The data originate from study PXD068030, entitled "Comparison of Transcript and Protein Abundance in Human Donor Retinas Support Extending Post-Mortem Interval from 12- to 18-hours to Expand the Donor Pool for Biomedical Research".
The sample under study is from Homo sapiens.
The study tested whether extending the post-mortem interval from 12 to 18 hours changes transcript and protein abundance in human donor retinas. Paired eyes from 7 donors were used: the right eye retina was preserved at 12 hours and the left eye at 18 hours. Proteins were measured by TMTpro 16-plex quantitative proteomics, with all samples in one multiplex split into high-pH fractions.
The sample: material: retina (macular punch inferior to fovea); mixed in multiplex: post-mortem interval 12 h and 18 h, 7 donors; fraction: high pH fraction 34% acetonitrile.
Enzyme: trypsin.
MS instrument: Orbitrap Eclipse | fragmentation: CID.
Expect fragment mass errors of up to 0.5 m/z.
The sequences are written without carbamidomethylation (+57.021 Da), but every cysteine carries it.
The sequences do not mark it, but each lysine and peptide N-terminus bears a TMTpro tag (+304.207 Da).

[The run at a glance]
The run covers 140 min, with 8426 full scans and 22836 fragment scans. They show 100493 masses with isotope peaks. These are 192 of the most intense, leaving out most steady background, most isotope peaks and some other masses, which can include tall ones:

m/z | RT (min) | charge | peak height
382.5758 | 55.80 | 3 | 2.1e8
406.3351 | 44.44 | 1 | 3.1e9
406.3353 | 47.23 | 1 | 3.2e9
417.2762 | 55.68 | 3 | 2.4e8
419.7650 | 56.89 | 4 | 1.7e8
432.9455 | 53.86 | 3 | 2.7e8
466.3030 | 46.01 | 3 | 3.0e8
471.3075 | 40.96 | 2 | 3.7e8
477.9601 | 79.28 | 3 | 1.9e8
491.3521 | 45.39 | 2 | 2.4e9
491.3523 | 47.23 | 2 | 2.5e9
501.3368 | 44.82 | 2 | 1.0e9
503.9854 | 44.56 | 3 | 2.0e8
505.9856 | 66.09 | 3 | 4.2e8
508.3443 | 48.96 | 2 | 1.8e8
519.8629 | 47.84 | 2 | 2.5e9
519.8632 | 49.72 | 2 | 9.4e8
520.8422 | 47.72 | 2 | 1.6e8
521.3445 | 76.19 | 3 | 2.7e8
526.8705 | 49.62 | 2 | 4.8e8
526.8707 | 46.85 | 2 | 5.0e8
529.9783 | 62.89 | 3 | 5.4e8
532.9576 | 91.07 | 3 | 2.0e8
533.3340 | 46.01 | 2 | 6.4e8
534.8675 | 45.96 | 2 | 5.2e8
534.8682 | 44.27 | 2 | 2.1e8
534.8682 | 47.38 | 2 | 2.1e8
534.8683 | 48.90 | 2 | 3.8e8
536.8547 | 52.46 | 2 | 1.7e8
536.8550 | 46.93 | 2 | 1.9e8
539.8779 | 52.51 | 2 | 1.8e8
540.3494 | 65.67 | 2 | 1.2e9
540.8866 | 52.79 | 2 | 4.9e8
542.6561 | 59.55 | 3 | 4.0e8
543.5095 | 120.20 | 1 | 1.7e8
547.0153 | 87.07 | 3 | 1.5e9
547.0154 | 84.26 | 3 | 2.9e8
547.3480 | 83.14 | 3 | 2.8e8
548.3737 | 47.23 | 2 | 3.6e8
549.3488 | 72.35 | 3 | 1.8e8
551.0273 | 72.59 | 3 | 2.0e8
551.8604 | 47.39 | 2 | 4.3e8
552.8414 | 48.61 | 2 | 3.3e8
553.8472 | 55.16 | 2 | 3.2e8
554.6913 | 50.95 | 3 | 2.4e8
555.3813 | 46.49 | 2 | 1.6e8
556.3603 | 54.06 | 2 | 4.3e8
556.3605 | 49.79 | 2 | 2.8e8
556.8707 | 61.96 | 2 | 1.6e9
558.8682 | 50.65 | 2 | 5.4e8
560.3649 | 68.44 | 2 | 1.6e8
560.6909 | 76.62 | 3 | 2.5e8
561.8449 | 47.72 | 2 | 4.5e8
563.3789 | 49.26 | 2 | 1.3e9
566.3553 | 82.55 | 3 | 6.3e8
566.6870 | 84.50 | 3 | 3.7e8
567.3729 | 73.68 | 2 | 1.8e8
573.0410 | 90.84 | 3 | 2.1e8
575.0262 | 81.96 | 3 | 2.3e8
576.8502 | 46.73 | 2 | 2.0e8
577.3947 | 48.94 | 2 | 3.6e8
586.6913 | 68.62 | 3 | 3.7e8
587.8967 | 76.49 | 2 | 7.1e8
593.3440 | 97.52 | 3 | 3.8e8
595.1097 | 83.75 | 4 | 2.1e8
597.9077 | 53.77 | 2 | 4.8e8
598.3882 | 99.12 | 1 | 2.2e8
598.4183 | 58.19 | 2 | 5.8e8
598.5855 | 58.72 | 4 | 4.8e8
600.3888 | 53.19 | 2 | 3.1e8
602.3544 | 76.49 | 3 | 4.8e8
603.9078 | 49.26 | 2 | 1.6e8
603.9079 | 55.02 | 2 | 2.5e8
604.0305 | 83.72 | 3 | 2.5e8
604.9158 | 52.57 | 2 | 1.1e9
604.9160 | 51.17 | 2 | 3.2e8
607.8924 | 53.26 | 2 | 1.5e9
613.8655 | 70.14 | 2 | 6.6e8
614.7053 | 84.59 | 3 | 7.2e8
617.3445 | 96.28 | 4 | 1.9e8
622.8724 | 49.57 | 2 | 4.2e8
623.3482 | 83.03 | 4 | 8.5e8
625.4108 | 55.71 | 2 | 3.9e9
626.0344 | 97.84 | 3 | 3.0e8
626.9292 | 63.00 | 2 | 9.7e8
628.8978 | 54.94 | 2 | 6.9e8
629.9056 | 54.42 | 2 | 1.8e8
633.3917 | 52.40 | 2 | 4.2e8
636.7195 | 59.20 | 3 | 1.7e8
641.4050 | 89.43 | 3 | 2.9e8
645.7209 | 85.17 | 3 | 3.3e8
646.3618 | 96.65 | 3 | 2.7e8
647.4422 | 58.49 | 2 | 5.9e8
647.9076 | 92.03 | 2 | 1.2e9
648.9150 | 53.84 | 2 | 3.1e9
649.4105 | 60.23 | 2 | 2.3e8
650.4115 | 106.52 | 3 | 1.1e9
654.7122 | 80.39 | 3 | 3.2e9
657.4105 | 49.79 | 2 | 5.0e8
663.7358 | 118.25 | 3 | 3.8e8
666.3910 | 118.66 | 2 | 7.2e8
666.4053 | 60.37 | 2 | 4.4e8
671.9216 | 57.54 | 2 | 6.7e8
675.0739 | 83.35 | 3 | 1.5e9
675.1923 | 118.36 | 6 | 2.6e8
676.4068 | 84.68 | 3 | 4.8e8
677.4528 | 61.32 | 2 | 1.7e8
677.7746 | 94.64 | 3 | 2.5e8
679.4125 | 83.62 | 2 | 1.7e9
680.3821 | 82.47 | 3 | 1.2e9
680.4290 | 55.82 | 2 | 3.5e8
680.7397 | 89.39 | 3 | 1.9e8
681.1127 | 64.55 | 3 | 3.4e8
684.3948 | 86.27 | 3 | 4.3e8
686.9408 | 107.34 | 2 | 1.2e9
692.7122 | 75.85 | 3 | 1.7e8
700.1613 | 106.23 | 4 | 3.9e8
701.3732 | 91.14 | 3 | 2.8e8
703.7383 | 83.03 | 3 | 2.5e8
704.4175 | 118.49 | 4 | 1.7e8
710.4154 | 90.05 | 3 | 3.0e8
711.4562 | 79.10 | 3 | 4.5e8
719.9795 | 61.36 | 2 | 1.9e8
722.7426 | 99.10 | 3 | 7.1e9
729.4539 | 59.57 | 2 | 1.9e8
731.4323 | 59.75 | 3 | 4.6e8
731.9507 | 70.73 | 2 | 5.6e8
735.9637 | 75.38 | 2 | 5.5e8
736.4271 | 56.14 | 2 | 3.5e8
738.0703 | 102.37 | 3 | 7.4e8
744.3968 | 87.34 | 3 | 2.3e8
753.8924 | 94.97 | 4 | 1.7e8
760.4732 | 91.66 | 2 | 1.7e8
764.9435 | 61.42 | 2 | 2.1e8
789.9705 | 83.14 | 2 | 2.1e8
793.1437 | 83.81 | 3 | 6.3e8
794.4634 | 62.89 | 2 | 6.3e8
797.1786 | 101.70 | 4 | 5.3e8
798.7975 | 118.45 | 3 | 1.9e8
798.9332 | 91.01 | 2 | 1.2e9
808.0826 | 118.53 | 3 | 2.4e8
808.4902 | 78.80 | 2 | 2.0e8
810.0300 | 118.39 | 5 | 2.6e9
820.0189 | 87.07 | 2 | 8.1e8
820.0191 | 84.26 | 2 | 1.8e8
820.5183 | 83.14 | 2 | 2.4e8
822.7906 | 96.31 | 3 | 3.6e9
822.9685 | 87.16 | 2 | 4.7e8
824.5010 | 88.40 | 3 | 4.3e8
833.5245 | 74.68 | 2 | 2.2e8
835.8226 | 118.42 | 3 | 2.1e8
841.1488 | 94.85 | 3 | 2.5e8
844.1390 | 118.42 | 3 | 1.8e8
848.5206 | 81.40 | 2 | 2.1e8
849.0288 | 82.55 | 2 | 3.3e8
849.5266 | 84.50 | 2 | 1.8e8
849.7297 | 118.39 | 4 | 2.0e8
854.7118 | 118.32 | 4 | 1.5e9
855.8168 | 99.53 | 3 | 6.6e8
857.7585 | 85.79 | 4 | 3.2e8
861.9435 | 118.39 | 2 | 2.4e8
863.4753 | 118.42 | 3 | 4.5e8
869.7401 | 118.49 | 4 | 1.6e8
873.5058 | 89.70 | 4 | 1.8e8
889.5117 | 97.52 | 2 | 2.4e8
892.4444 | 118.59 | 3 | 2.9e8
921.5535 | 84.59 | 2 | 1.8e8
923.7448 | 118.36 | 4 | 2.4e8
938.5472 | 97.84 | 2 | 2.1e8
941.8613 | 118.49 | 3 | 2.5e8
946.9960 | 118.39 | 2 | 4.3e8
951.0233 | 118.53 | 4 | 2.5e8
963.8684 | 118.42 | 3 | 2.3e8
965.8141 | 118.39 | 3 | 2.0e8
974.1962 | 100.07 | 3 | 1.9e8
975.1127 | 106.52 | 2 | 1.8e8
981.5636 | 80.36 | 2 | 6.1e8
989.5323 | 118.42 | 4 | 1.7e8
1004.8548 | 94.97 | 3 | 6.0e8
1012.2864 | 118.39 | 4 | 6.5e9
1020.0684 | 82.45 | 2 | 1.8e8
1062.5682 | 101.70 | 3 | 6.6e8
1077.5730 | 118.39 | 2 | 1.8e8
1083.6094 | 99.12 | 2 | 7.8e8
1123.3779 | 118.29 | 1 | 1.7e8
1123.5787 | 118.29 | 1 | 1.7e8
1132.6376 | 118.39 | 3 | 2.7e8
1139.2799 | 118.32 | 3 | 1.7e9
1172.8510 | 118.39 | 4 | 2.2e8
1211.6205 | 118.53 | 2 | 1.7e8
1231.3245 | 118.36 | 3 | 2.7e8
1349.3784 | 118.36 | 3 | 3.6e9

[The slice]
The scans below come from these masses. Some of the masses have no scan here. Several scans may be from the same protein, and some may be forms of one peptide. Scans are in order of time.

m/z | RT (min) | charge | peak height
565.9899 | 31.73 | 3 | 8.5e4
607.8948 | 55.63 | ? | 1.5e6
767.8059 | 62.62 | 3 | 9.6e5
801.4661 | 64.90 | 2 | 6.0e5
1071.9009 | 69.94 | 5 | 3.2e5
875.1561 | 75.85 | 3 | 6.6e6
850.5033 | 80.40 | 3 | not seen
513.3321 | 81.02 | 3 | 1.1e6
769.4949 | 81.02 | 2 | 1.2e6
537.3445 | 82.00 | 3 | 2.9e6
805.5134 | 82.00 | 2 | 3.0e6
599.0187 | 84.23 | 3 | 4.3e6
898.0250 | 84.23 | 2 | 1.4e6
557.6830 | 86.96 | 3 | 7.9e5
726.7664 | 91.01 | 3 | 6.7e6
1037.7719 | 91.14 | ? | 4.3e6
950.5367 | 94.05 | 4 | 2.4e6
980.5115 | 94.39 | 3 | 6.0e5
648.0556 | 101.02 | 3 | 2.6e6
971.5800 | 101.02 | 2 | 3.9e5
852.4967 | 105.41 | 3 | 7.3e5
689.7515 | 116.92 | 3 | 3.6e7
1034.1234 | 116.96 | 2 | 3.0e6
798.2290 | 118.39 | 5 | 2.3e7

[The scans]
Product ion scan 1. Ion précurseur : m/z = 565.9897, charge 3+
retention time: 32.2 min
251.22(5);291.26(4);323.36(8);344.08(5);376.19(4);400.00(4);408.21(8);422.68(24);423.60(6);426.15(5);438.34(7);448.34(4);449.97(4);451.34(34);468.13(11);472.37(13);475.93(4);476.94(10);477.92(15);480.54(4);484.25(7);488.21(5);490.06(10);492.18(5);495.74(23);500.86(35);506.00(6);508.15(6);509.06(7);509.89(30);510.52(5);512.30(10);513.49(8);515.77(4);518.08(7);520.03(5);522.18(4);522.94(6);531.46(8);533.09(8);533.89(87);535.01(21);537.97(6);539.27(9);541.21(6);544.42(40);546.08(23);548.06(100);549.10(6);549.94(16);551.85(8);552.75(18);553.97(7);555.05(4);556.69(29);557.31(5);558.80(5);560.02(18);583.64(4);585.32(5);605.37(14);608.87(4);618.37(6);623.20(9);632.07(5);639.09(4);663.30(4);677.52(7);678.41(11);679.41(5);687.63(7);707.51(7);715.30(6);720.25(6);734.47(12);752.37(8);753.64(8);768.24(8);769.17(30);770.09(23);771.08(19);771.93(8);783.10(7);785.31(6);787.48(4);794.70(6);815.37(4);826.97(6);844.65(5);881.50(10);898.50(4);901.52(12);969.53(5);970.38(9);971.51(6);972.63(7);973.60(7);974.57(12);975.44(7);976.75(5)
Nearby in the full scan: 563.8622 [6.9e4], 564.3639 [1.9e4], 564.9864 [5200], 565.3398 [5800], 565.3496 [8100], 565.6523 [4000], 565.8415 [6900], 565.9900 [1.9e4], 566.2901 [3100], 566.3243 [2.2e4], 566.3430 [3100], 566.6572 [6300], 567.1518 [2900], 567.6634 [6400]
Assignment: no peptide assigned

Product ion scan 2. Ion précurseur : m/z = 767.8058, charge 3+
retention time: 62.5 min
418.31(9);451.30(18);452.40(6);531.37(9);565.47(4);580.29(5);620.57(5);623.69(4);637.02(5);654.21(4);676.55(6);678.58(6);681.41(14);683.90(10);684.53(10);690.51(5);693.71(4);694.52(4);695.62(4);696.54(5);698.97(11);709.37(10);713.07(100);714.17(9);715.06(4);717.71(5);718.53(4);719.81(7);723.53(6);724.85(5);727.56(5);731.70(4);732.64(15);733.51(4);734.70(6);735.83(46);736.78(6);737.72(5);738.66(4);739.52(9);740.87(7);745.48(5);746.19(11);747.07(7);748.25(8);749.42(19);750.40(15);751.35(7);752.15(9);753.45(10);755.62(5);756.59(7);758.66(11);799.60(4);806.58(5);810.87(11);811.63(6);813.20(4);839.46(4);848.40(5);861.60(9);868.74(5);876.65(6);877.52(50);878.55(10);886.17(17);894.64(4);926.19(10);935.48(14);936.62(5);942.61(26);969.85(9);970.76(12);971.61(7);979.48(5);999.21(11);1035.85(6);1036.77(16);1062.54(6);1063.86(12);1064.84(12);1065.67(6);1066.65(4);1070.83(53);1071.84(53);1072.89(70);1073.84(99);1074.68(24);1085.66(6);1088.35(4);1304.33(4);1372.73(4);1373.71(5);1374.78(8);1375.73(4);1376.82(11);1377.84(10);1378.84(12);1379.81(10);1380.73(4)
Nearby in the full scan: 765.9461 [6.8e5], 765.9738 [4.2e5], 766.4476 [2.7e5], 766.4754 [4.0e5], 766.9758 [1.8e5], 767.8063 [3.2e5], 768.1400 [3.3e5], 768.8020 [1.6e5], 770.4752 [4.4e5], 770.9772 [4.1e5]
Assignment: LIFQEGKPVTEK
Probability: 99%
Source protein: Lipopolysaccharide-responsive and beige-like anchor protein (LRBA, P50851)
Ion assignments: 713.07 [b(7)^2], 877.52 [y(5)], 942.61 [y(11)^2], 451.30 [y(1)], 886.17 [y(10)^2], 681.41 [y(3)], 935.48 [b(5)], 810.87 [b(9)^2], 683.90 [y(7)^2], 878.55 [y(5) M+1], 926.19 [b(11)^2], 861.60 [b(10)^2], 739.52 [y(8)-H2O^2], 418.31 [b(1)], 531.37 [b(2)], 678.58 [b(3)], 452.40 [y(1) M+1], 806.58 [b(4)], 936.62 [b(5) M+1], 580.29 [y(2)]

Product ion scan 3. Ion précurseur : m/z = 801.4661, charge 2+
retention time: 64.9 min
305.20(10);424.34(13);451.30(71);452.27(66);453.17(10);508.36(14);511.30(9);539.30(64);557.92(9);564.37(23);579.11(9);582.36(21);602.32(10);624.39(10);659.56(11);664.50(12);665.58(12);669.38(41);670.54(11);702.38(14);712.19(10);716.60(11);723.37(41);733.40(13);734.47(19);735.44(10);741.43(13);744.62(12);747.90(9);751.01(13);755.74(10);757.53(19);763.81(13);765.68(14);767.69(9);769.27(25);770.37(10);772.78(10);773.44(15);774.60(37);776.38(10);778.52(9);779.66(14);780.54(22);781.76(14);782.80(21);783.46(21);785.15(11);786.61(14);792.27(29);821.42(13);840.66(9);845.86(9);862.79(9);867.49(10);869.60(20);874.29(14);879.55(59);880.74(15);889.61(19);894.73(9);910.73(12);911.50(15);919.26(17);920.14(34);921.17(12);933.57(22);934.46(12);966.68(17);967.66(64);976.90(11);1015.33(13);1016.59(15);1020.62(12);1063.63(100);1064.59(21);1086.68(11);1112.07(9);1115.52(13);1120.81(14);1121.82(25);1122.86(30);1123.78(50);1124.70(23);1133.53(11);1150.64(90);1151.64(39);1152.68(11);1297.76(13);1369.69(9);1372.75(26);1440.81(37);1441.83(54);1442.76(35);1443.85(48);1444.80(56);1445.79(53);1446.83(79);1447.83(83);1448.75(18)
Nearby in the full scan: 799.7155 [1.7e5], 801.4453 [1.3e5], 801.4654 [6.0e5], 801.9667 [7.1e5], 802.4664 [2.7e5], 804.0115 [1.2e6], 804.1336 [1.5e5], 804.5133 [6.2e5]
Assignment: FSPSPLSMK
Probability: 99%
Source protein: [Pyruvate dehydrogenase (acetyl-transferring)] kinase isozyme 1, mitochondrial (PDK1, Q15118) (or a close relative)
Ion assignments: 1063.63 [y(7)], 1150.64 [y(8)], 451.30 [y(1)], 539.30 [b(2)], 879.55 [y(5)], 723.37 [b(4)], 669.38 [y(3)], 564.37 [y(2)-H2O], 933.57 [b(6)], 582.36 [y(2)], 1064.59 [y(7) M+1], 966.68 [y(6)], 880.74 [y(5) M+1], 424.34 [a(1)], 934.46 [b(6) M+1], 1020.62 [b(7)], 1133.53 [b(8)-H2O or y(8)-NH3], 670.54 [y(3) M+1], 511.30 [a(2)]

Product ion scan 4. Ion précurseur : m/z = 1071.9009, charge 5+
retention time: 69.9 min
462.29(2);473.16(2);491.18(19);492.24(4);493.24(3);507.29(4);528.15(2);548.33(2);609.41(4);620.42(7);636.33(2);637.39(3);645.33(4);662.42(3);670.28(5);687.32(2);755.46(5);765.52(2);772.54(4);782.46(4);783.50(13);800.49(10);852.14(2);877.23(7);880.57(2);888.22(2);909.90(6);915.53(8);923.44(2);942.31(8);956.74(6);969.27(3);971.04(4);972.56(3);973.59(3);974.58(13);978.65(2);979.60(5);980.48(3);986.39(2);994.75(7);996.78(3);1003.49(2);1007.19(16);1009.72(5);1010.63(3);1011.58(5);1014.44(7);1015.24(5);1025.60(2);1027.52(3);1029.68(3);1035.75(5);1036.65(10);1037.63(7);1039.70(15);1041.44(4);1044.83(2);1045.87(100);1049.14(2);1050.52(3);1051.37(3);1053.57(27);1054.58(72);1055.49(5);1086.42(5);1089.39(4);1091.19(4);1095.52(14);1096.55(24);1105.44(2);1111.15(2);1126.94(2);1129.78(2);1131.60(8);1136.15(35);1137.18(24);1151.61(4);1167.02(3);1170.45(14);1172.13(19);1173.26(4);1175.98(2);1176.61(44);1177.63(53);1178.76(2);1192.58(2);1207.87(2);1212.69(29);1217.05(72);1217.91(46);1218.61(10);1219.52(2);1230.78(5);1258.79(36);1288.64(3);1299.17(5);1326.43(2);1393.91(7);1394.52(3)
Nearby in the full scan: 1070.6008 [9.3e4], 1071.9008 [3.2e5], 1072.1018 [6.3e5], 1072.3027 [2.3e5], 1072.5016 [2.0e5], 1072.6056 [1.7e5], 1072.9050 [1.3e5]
Assignment: no reliable match

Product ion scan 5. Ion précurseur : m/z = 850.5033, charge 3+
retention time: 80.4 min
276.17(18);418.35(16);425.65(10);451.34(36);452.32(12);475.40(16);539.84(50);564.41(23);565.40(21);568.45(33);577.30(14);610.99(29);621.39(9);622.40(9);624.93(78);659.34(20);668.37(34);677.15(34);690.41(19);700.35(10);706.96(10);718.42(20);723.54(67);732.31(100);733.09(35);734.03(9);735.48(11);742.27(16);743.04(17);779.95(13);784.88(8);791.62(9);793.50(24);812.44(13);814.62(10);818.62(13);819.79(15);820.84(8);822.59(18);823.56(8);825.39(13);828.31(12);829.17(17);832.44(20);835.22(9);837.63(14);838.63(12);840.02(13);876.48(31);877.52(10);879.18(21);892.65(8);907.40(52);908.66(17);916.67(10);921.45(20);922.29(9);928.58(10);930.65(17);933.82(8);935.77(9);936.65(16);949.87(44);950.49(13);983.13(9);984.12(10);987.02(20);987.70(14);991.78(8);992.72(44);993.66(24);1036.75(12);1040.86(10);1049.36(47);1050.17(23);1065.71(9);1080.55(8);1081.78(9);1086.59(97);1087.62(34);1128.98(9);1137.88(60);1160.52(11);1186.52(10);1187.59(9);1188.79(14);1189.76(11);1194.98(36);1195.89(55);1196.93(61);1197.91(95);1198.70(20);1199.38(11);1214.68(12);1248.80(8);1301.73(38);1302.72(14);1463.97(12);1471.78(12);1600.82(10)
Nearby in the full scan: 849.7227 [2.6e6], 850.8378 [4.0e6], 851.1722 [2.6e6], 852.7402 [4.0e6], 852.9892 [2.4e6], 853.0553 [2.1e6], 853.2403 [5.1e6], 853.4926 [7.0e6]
Assignment: KIVEGISQPIWLVSDTR
Probability: 99%
Source protein: Phosphomevalonate kinase (PMVK, Q15126)
Ion assignments: 732.31 [b(8)^2], 1086.59 [y(9)], 624.93 [b(6)^2], 723.54 [b(8)-H2O^2], 1137.88 [b(15)^2], 907.40 [y(16)^2], 539.84 [b(4)^2], 949.87 [b(3)], 1301.73 [y(11)], 668.37 [b(7)^2], 1087.62 [y(9) M+1], 568.45 [b(5)^2], 876.48 [y(7)], 987.02 [b(12)^2], 690.41 [y(6)], 822.59 [a(2)], 276.17 [y(2)], 930.65 [b(11)^2], 475.40 [b(3)^2], 837.63 [b(10)^2], 1302.72 [y(11) M+1], 577.30 [y(5)], 1036.75 [b(13)^2], 1471.78 [y(13)], 1463.97 [b(8)], 1214.68 [y(10)], 877.52 [y(7) M+1], 1600.82 [y(14)], 1248.80 [b(6)], 1080.55 [b(14)^2]

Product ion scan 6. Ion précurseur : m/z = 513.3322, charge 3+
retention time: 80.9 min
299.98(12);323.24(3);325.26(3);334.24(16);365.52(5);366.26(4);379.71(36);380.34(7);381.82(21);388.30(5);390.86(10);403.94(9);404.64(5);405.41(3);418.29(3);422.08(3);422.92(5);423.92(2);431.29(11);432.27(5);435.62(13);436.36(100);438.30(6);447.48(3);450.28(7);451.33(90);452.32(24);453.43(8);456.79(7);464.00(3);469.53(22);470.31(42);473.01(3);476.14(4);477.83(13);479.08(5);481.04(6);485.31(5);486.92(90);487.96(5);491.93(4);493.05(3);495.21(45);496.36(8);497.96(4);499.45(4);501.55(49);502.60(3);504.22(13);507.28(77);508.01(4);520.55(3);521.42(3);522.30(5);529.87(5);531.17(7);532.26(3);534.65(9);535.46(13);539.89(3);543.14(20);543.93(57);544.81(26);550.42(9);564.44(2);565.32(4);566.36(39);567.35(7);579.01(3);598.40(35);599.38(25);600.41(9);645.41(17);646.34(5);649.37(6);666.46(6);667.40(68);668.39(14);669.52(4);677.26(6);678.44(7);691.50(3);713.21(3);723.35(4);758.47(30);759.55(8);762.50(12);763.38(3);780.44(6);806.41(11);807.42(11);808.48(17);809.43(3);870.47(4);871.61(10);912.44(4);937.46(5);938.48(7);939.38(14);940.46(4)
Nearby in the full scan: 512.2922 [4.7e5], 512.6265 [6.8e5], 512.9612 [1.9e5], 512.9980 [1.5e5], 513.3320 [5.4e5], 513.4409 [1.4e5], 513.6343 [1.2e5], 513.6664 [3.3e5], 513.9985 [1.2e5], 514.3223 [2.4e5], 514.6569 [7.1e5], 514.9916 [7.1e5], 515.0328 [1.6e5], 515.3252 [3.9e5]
Assignment: IINILTDK
Probability: 99%
Source protein: Lipopolysaccharide-responsive and beige-like anchor protein (LRBA, P50851)
Ion assignments: 436.36 [b(5)^2], 486.92 [b(6)^2], 451.33 [y(1)], 507.28 [parent-H2O^3], 667.40 [y(3)], 566.36 [y(2)], 379.71 [b(4)^2], 758.47 [b(4)], 452.32 [y(1) M+1], 381.82 [y(4)-H2O^2], 645.41 [b(3)], 334.24 [y(3)^2], 668.39 [y(3) M+1], 535.46 [b(7)-H2O^2], 504.22 [y(6)^2], 477.83 [b(6)-H2O^2], 762.50 [y(4)-H2O], 390.86 [y(4)^2], 871.61 [b(5)], 759.55 [b(4) M+1], 567.35 [y(2) M+1], 649.37 [y(3)-H2O], 780.44 [y(4)], 646.34 [b(3) M+1], 763.38 [y(4)-H2O M+1], 418.29 [b(1)]

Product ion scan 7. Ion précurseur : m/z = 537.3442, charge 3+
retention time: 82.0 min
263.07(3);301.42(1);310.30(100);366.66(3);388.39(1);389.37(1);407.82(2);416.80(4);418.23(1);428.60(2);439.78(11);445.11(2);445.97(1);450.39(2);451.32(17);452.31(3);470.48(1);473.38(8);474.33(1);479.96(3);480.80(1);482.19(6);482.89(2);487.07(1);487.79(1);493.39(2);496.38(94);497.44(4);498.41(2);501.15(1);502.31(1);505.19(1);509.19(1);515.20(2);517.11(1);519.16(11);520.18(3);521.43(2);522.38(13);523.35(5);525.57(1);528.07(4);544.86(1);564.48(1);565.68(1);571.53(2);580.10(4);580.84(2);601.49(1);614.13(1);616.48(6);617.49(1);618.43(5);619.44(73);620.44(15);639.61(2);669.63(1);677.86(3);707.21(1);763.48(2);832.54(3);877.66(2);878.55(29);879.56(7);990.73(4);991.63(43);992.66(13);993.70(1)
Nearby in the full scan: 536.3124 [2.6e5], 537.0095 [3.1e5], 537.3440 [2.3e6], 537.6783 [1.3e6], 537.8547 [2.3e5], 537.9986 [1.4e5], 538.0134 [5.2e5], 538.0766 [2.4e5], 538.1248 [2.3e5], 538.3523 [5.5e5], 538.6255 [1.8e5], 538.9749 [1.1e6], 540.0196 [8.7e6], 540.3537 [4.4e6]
Assignment: VLVFDIPAK
Probability: 99%
Source protein: WD repeat-containing protein 54 (WDR54, Q9H977)
Ion assignments: 310.30 [y(3)^2], 496.38 [b(6)^2], 619.44 [y(3)], 991.63 [b(6)], 878.55 [b(5)], 451.32 [y(1)], 620.44 [y(3) M+1], 992.66 [b(6) M+1], 522.38 [y(2)], 439.78 [b(5)^2], 879.56 [b(5) M+1], 616.48 [b(3)], 523.35 [y(2) M+1], 452.31 [y(1) M+1], 617.49 [b(3) M+1]

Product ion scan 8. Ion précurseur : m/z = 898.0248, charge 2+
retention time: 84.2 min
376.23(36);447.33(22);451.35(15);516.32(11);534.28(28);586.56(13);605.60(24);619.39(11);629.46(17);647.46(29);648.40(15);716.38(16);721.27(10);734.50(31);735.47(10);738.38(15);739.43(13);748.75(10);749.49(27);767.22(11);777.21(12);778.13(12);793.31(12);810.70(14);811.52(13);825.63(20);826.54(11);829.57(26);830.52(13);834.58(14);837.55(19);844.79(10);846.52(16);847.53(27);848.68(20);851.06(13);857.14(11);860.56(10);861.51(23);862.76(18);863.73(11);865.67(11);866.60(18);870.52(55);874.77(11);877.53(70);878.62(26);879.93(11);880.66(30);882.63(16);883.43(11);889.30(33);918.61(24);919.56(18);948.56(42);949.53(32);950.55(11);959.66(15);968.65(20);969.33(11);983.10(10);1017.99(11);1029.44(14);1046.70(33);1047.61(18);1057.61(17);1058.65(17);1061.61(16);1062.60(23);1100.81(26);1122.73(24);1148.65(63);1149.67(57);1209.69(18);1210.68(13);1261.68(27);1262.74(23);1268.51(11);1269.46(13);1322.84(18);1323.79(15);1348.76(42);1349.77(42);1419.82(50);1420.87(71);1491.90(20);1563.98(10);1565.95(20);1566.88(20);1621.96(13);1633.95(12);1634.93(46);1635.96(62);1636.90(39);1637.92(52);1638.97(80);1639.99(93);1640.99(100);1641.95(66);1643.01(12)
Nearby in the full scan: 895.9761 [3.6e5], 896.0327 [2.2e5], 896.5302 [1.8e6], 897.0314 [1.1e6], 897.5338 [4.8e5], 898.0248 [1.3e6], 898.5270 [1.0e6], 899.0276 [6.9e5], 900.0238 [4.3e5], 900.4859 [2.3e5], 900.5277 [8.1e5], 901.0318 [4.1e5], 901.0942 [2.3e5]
Assignment: AASISLAQYLINAR
Probability: 99%
Source protein: Poly(rC)-binding protein 1 (PCBP1, Q15365)
Ion assignments: 877.53 [y(7)], 1148.65 [y(10)], 1149.67 [y(10) M+1], 1419.82 [y(13)], 1348.76 [y(12)], 1349.77 [y(12) M+1], 948.56 [y(8)], 376.23 [b(1)], 889.30 [parent-H2O^2], 1046.70 [b(8)], 949.53 [y(8) M+1], 734.50 [b(5)], 647.46 [b(4)], 534.28 [b(3)], 1261.68 [y(11)], 749.49 [y(6)], 847.53 [b(6)], 878.62 [y(7) M+1], 829.57 [b(6)-H2O], 918.61 [b(7)], 1262.74 [y(11) M+1], 447.33 [b(2)], 1322.84 [b(10)], 1047.61 [b(8) M+1], 1209.69 [b(9)], 629.46 [b(4)-H2O], 716.38 [b(5)-H2O], 1061.61 [y(9)], 648.40 [b(4) M+1], 1323.79 [b(10) M+1], 1210.68 [b(9) M+1], 830.52 [b(6)-H2O M+1], 516.32 [b(3)-H2O], 619.39 [a(4)], 735.47 [b(5) M+1]

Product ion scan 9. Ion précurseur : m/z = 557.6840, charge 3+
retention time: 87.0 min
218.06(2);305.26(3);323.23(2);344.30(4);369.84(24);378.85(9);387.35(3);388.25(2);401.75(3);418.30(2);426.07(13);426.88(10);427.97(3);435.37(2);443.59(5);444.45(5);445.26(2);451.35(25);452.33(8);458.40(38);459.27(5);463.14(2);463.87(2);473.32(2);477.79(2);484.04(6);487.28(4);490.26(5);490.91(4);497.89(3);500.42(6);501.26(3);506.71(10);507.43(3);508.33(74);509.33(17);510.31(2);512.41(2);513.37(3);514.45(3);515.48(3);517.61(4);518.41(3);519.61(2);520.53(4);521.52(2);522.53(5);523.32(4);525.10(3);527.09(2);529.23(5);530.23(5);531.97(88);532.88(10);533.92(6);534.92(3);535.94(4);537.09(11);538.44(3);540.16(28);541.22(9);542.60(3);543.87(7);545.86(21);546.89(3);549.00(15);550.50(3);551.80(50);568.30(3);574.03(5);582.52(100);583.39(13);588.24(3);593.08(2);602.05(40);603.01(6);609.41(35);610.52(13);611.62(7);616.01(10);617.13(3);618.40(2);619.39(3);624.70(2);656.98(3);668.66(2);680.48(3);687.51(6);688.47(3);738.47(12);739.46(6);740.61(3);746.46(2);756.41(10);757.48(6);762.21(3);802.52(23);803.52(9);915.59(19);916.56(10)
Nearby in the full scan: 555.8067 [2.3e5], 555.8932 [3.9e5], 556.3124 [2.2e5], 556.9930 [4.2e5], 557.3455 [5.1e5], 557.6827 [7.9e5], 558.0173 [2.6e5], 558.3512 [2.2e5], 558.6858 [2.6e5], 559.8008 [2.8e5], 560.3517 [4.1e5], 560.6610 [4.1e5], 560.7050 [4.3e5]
Assignment: LVGIDIFTGK
Probability: 99%
Source protein: Eukaryotic translation initiation factor 5A-1 (EIF5A, P63241) (or a close relative)
Ion assignments: 582.52 [b(8)^2], 531.97 [b(7)^2], 508.33 [y(2)], 551.80 [parent-H2O^3], 602.05 [b(9)-H2O^2], 458.40 [b(6)^2], 609.41 [y(3)], 451.35 [y(1)], 802.52 [b(5)], 915.59 [b(6)], 509.33 [y(2) M+1], 610.52 [y(3) M+1], 738.47 [y(4)-H2O], 916.56 [b(6) M+1], 756.41 [y(4)], 378.85 [y(4)^2], 803.52 [b(5) M+1], 452.33 [y(1) M+1], 687.51 [b(4)], 757.48 [y(4) M+1], 688.47 [b(4) M+1], 418.30 [b(1)]

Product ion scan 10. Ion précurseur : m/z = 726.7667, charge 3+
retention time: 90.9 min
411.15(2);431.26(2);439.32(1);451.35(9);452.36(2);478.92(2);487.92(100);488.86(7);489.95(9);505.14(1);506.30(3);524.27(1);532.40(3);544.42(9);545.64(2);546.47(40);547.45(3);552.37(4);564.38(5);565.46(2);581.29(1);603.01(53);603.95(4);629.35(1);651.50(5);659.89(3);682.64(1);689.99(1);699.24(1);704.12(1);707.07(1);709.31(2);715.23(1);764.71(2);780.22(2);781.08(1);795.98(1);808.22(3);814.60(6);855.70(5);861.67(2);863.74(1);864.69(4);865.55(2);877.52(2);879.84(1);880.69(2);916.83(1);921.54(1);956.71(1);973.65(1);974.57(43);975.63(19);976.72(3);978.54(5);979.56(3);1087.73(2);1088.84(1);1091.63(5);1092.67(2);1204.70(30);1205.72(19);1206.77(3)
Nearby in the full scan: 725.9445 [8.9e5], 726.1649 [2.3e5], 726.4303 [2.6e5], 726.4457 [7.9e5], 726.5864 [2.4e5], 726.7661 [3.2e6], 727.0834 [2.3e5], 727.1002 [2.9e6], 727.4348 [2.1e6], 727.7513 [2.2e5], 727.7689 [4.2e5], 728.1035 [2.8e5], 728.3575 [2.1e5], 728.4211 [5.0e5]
Assignment: IYPGWGILPPESIK
Probability: 99%
Source protein: Sterile alpha motif domain-containing protein 7 (SAMD7, Q7Z3H4)
Ion assignments: 487.92 [y(6)^2], 603.01 [b(8)^2], 974.57 [y(6)], 546.47 [b(7)^2], 1204.70 [b(8)], 1205.72 [b(8) M+1], 975.63 [y(6) M+1], 544.42 [y(7)^2], 489.95 [b(6)^2], 451.35 [y(1)], 1091.63 [b(7)], 564.38 [y(2)], 978.54 [b(6)], 864.69 [b(13)^2], 979.56 [b(6) M+1], 1092.67 [b(7) M+1], 877.52 [y(5)], 452.36 [y(1) M+1], 565.46 [y(2) M+1]

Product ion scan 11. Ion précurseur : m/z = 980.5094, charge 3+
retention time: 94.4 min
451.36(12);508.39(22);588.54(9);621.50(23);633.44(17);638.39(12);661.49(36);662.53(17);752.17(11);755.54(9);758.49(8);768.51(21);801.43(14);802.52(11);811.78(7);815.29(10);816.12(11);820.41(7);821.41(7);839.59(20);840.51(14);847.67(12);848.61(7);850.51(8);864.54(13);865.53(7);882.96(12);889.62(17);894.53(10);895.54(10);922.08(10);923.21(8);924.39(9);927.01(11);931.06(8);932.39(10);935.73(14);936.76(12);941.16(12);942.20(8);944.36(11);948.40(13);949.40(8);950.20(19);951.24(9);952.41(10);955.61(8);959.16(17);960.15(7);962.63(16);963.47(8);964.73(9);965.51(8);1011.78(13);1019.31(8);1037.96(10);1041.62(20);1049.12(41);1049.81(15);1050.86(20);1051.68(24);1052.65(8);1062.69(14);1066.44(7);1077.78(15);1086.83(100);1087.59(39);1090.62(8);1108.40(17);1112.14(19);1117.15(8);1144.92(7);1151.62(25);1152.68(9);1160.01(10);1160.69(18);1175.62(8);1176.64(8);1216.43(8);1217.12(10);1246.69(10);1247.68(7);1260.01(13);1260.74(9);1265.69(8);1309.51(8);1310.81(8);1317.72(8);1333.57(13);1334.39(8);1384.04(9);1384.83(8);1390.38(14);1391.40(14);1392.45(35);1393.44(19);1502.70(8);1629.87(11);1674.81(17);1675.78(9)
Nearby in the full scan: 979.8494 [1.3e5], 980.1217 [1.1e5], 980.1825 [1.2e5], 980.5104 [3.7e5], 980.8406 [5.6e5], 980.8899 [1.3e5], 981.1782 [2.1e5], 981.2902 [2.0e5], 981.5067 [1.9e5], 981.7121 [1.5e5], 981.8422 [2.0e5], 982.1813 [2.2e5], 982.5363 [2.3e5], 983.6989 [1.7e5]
Assignment: AFDYFNLAANAGN[+0.9840]SHAMAFLGK
Probability: 90%
Alternatives: AFDYFNLAAN[+0.9840]AGNSHAMAFLGK - 10%
The peaks do not settle the modification site.
Source protein: Protein sel-1 homolog 1 (SEL1L, Q9UBV2)
Ion assignments, taking the likeliest candidate: 1086.83 [b(18)^2], 621.50 [y(3)], 508.39 [y(2)], 768.51 [y(4)], 839.59 [y(5)], 1041.62 [y(7)], 950.20 [b(15)^2], 633.44 [y(9)^2], 1674.81 [b(13)], 801.43 [b(4)], 1062.69 [b(6)], 847.67 [y(14)^2], 451.36 [y(1)], 882.96 [y(15)^2], 638.39 [b(3)], 941.16 [b(15)-H2O^2], 752.17 [b(11)^2], 1246.69 [b(8)], 1160.01 [b(19)^2], 1675.78 [b(13) M+1], 1502.70 [b(11)], 1175.62 [b(7)], 1317.72 [b(9)], 1265.69 [y(9)]

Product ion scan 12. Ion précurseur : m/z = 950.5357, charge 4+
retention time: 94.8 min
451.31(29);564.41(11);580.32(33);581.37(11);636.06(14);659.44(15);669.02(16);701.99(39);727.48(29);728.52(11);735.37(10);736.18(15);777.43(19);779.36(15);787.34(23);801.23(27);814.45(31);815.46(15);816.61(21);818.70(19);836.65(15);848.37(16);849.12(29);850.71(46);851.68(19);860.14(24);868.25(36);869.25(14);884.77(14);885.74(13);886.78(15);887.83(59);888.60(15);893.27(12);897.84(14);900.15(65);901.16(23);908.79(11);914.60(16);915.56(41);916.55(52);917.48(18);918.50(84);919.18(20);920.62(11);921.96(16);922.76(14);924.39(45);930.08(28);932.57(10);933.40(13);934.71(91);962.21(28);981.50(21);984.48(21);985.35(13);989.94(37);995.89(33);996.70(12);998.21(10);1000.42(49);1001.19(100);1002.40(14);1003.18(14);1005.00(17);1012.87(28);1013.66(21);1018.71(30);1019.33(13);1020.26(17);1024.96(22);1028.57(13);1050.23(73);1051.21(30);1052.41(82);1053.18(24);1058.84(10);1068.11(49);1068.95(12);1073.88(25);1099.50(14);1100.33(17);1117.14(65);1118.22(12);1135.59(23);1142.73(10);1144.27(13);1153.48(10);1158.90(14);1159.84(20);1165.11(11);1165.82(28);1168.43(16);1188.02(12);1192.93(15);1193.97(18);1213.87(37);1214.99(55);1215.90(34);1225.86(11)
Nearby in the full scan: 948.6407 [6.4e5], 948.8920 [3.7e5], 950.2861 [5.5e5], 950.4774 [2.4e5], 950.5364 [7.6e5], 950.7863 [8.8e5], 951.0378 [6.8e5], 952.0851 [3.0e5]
Assignment: no peptide assigned

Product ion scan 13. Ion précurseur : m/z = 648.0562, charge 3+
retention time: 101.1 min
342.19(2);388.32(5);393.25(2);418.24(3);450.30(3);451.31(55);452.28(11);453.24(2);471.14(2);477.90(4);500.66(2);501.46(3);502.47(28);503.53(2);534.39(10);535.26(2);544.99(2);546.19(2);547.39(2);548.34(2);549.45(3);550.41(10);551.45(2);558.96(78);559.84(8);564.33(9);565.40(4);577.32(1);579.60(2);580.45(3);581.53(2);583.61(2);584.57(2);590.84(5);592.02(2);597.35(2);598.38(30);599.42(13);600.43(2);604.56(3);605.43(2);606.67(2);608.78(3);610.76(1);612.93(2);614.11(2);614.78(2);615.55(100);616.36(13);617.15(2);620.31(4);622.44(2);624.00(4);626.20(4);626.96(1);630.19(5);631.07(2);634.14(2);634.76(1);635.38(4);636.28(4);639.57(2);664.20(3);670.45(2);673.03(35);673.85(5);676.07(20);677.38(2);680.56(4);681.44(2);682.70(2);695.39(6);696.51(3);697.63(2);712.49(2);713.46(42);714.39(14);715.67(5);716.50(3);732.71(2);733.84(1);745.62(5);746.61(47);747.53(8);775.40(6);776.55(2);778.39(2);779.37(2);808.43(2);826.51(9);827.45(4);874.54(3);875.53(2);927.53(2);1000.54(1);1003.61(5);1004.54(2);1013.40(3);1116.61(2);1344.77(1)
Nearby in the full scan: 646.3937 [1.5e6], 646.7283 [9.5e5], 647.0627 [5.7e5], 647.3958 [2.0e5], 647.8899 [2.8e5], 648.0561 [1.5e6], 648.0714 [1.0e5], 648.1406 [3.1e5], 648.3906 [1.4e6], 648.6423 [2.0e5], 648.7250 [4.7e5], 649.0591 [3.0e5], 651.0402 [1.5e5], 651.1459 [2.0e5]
Assignment: IQSLQELLDFK
Probability: 99%
Source protein: [Pyruvate dehydrogenase (acetyl-transferring)] kinase isozyme 1, mitochondrial (PDK1, Q15118)
Ion assignments: 615.55 [b(8)^2], 558.96 [b(7)^2], 451.31 [y(1)], 746.61 [b(10)^2], 713.46 [y(3)], 673.03 [b(9)^2], 598.38 [y(2)], 502.47 [b(6)^2], 714.39 [y(3) M+1], 599.42 [y(2) M+1], 452.28 [y(1) M+1], 826.51 [y(4)], 695.39 [y(3)-H2O], 1003.61 [b(6)], 827.45 [y(4) M+1], 874.54 [b(5)], 696.51 [y(3)-H2O M+1], 418.24 [b(1)], 1116.61 [b(7)], 875.53 [b(5) M+1], 1004.54 [b(6) M+1], 1344.77 [b(9)]

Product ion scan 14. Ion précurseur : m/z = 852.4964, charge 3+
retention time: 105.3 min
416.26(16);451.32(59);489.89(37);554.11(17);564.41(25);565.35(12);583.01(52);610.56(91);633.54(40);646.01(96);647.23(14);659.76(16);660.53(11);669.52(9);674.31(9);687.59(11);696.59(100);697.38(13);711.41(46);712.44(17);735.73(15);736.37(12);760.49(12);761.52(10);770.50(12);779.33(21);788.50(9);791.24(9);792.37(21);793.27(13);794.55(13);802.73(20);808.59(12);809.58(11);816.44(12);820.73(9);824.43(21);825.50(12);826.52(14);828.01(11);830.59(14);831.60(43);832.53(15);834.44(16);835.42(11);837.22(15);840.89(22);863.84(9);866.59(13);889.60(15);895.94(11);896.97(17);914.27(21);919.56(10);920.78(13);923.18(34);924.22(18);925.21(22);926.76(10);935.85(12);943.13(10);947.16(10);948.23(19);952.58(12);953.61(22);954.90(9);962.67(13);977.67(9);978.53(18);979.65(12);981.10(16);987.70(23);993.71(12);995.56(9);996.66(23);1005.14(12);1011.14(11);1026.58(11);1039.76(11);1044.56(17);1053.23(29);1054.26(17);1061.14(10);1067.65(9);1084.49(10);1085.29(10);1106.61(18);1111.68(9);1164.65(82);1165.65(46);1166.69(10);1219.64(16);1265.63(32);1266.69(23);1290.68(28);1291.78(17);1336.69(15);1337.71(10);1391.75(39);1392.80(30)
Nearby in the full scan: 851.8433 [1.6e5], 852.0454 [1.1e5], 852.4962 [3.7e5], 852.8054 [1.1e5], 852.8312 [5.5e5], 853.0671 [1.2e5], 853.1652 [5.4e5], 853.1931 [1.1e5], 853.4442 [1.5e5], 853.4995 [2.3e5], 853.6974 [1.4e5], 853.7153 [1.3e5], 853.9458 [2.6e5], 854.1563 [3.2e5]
Assignment: GGLDLAFQLATPNEIFLK
Probability: 99%
Source protein: Ufm1-specific protease 2 (UFSP2, Q9NUQ7)
Ion assignments: 696.59 [b(11)^2], 646.01 [b(10)^2], 610.56 [b(9)^2], 1164.65 [y(7)], 451.32 [y(1)], 583.01 [y(7)^2], 1165.65 [y(7) M+1], 711.41 [y(3)], 831.60 [b(6)], 633.54 [y(8)^2], 1391.75 [b(11)], 489.89 [b(7)^2], 923.18 [b(15)^2], 1265.63 [y(8)], 1392.80 [b(11) M+1], 1053.23 [b(17)^2], 1290.68 [b(10)], 564.41 [y(2)], 996.66 [b(16)^2], 1266.69 [y(8) M+1], 953.61 [y(5)], 824.43 [y(4)], 978.53 [b(7)], 1106.61 [b(8)], 1291.78 [b(10) M+1], 712.44 [y(3) M+1], 1219.64 [b(9)], 832.53 [b(6) M+1], 1336.69 [y(9)], 866.59 [b(14)^2], 979.65 [b(7) M+1], 760.49 [b(5)], 825.50 [y(4) M+1], 565.35 [y(2) M+1], 1337.71 [y(9) M+1], 1067.65 [y(6)]

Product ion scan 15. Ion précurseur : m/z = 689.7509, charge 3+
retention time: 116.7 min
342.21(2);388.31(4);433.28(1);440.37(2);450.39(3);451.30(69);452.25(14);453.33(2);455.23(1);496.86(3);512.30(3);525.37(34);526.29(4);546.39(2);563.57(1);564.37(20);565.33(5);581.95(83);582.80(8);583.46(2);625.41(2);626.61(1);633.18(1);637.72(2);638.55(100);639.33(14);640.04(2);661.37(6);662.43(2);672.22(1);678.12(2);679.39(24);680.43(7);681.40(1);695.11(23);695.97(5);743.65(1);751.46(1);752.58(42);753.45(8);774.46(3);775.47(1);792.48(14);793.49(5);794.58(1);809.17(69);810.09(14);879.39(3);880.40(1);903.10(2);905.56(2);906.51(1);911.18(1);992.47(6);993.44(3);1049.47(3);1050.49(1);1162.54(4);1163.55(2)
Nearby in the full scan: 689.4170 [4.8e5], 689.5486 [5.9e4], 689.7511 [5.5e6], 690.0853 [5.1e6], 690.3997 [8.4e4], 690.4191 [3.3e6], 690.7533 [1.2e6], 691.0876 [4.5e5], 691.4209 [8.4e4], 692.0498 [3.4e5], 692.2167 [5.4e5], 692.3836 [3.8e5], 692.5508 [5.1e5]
Assignment: TECALLGLLLDLK
Probability: 99%
Source protein: Plasma membrane calcium-transporting ATPase 1 (ATP2B1, P20020)
Ion assignments: 638.55 [b(9)^2], 581.95 [b(8)^2], 809.17 [b(12)^2], 451.30 [y(1)], 752.58 [b(11)^2], 525.37 [b(7)^2], 679.39 [y(3)], 695.11 [b(10)^2], 564.37 [y(2)], 452.25 [y(1) M+1], 792.48 [y(4)], 680.43 [y(3) M+1], 661.37 [y(3)-H2O], 992.47 [b(6)], 793.49 [y(4) M+1], 565.33 [y(2) M+1], 1162.54 [b(8)], 774.46 [y(4)-H2O], 496.86 [b(6)^2], 879.39 [b(5)], 993.44 [b(6) M+1], 1049.47 [b(7)], 905.56 [y(5)], 546.39 [y(2)-H2O], 1163.55 [b(8) M+1], 662.43 [y(3)-H2O M+1], 880.40 [b(5) M+1], 1050.49 [b(7) M+1], 906.51 [y(5) M+1], 775.47 [y(4)-H2O M+1]

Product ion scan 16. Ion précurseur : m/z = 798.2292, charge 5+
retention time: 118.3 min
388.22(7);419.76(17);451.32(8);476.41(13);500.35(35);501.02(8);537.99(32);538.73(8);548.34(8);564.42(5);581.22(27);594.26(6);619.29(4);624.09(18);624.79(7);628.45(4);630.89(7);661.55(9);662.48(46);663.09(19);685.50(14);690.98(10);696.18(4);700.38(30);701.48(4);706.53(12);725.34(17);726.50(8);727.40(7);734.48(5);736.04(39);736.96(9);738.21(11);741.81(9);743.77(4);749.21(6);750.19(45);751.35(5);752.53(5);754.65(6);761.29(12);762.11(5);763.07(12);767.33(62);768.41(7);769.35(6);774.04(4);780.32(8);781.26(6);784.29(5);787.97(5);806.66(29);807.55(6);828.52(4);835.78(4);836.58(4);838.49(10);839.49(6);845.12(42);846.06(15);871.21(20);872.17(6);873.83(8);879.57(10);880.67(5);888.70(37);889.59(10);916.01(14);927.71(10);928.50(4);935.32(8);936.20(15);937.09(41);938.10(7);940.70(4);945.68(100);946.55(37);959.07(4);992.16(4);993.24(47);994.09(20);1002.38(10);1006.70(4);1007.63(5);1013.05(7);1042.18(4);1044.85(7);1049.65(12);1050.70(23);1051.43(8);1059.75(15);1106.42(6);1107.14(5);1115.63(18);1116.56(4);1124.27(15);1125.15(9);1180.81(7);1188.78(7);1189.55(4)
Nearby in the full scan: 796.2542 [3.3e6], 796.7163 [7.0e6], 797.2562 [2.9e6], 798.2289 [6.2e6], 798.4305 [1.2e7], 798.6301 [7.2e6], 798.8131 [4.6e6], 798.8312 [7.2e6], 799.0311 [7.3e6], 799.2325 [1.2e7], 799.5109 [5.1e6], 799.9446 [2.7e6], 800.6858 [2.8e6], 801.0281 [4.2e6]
Assignment: AFAMIIDKLEEDINSSMTNSTAASRPPVTLR
Probability: 99%
Source protein: Poly(rC)-binding protein 1 (PCBP1, Q15365)
Ion assignments: 945.68 [y(18)^2], 993.24 [b(12)^2], 750.19 [b(8)^2 or y(21)^3], 845.12 [y(16)^2], 736.04 [y(14)^2], 888.70 [y(17)^2], 806.66 [b(9)^2], 871.21 [b(10)^2], 725.34 [b(4)], 419.76 [y(7)^2 or b(5)^2], 1059.75 [y(20)^2], 1124.27 [y(21)^2], 685.50 [y(13)^2], 1049.65 [b(13)^2 or y(10)-H2O], 1002.38 [y(19)^2], 838.49 [y(7) or b(5)], 879.57 [y(17)-H2O^2], 726.50 [b(4) M+1], 1188.78 [y(22)^2], 594.26 [b(3)]

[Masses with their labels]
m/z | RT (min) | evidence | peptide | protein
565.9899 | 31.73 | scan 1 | unassigned | -
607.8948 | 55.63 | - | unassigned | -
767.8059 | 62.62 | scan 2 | LIFQEGKPVTEK | LRBA
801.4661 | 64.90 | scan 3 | FSPSPLSMK | PDK1 (or a close relative)
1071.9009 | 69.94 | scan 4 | unassigned | -
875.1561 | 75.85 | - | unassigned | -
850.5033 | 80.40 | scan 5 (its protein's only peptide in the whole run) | KIVEGISQPIWLVSDTR | PMVK (rests on one peptide)
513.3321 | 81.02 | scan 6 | IINILTDK | LRBA
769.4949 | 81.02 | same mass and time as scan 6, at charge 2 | IINILTDK | LRBA
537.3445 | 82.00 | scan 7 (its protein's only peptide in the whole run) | VLVFDIPAK | WDR54 (rests on one peptide)
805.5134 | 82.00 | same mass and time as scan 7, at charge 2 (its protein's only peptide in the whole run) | VLVFDIPAK | WDR54 (rests on one peptide)
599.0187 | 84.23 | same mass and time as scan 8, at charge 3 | AASISLAQYLINAR | PCBP1
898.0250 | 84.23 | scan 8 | AASISLAQYLINAR | PCBP1
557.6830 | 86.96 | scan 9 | LVGIDIFTGK | EIF5A (or a close relative)
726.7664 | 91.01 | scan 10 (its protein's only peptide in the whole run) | IYPGWGILPPESIK | SAMD7 (rests on one peptide)
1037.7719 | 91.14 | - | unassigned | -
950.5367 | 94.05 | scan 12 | unassigned | -
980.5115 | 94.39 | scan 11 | AFDYFNLAANAGN[+0.9840]SHAMAFLGK (site uncertain) | SEL1L
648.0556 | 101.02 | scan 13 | IQSLQELLDFK | PDK1
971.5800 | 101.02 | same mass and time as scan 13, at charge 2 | IQSLQELLDFK | PDK1
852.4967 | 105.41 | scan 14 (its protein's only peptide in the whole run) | GGLDLAFQLATPNEIFLK | UFSP2 (rests on one peptide)
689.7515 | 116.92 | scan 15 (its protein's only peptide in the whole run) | TECALLGLLLDLK | ATP2B1 (rests on one peptide)
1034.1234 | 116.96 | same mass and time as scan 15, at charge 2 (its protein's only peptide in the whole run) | TECALLGLLLDLK | ATP2B1 (rests on one peptide)
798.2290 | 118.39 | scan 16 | AFAMIIDKLEEDINSSMTNSTAASRPPVTLR | PCBP1

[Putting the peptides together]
- Scans 2 and 6: 2 peptides of Lipopolysaccharide-responsive and beige-like anchor protein (LRBA, P50851). These scans cover residues 1154-1165 and 1957-1964 of its 2863 residues.
- Scans 3 and 13: 2 peptides of [Pyruvate dehydrogenase (acetyl-transferring)] kinase isozyme 1, mitochondrial (PDK1, Q15118). These scans cover residues 52-60 and 115-125 of its 436 residues. 1 of the peptides could also come from a close relative.
- Scans 8 and 16: 2 peptides of Poly(rC)-binding protein 1 (PCBP1, Q15365). These scans cover residues 71-101 and 333-346 of its 356 residues.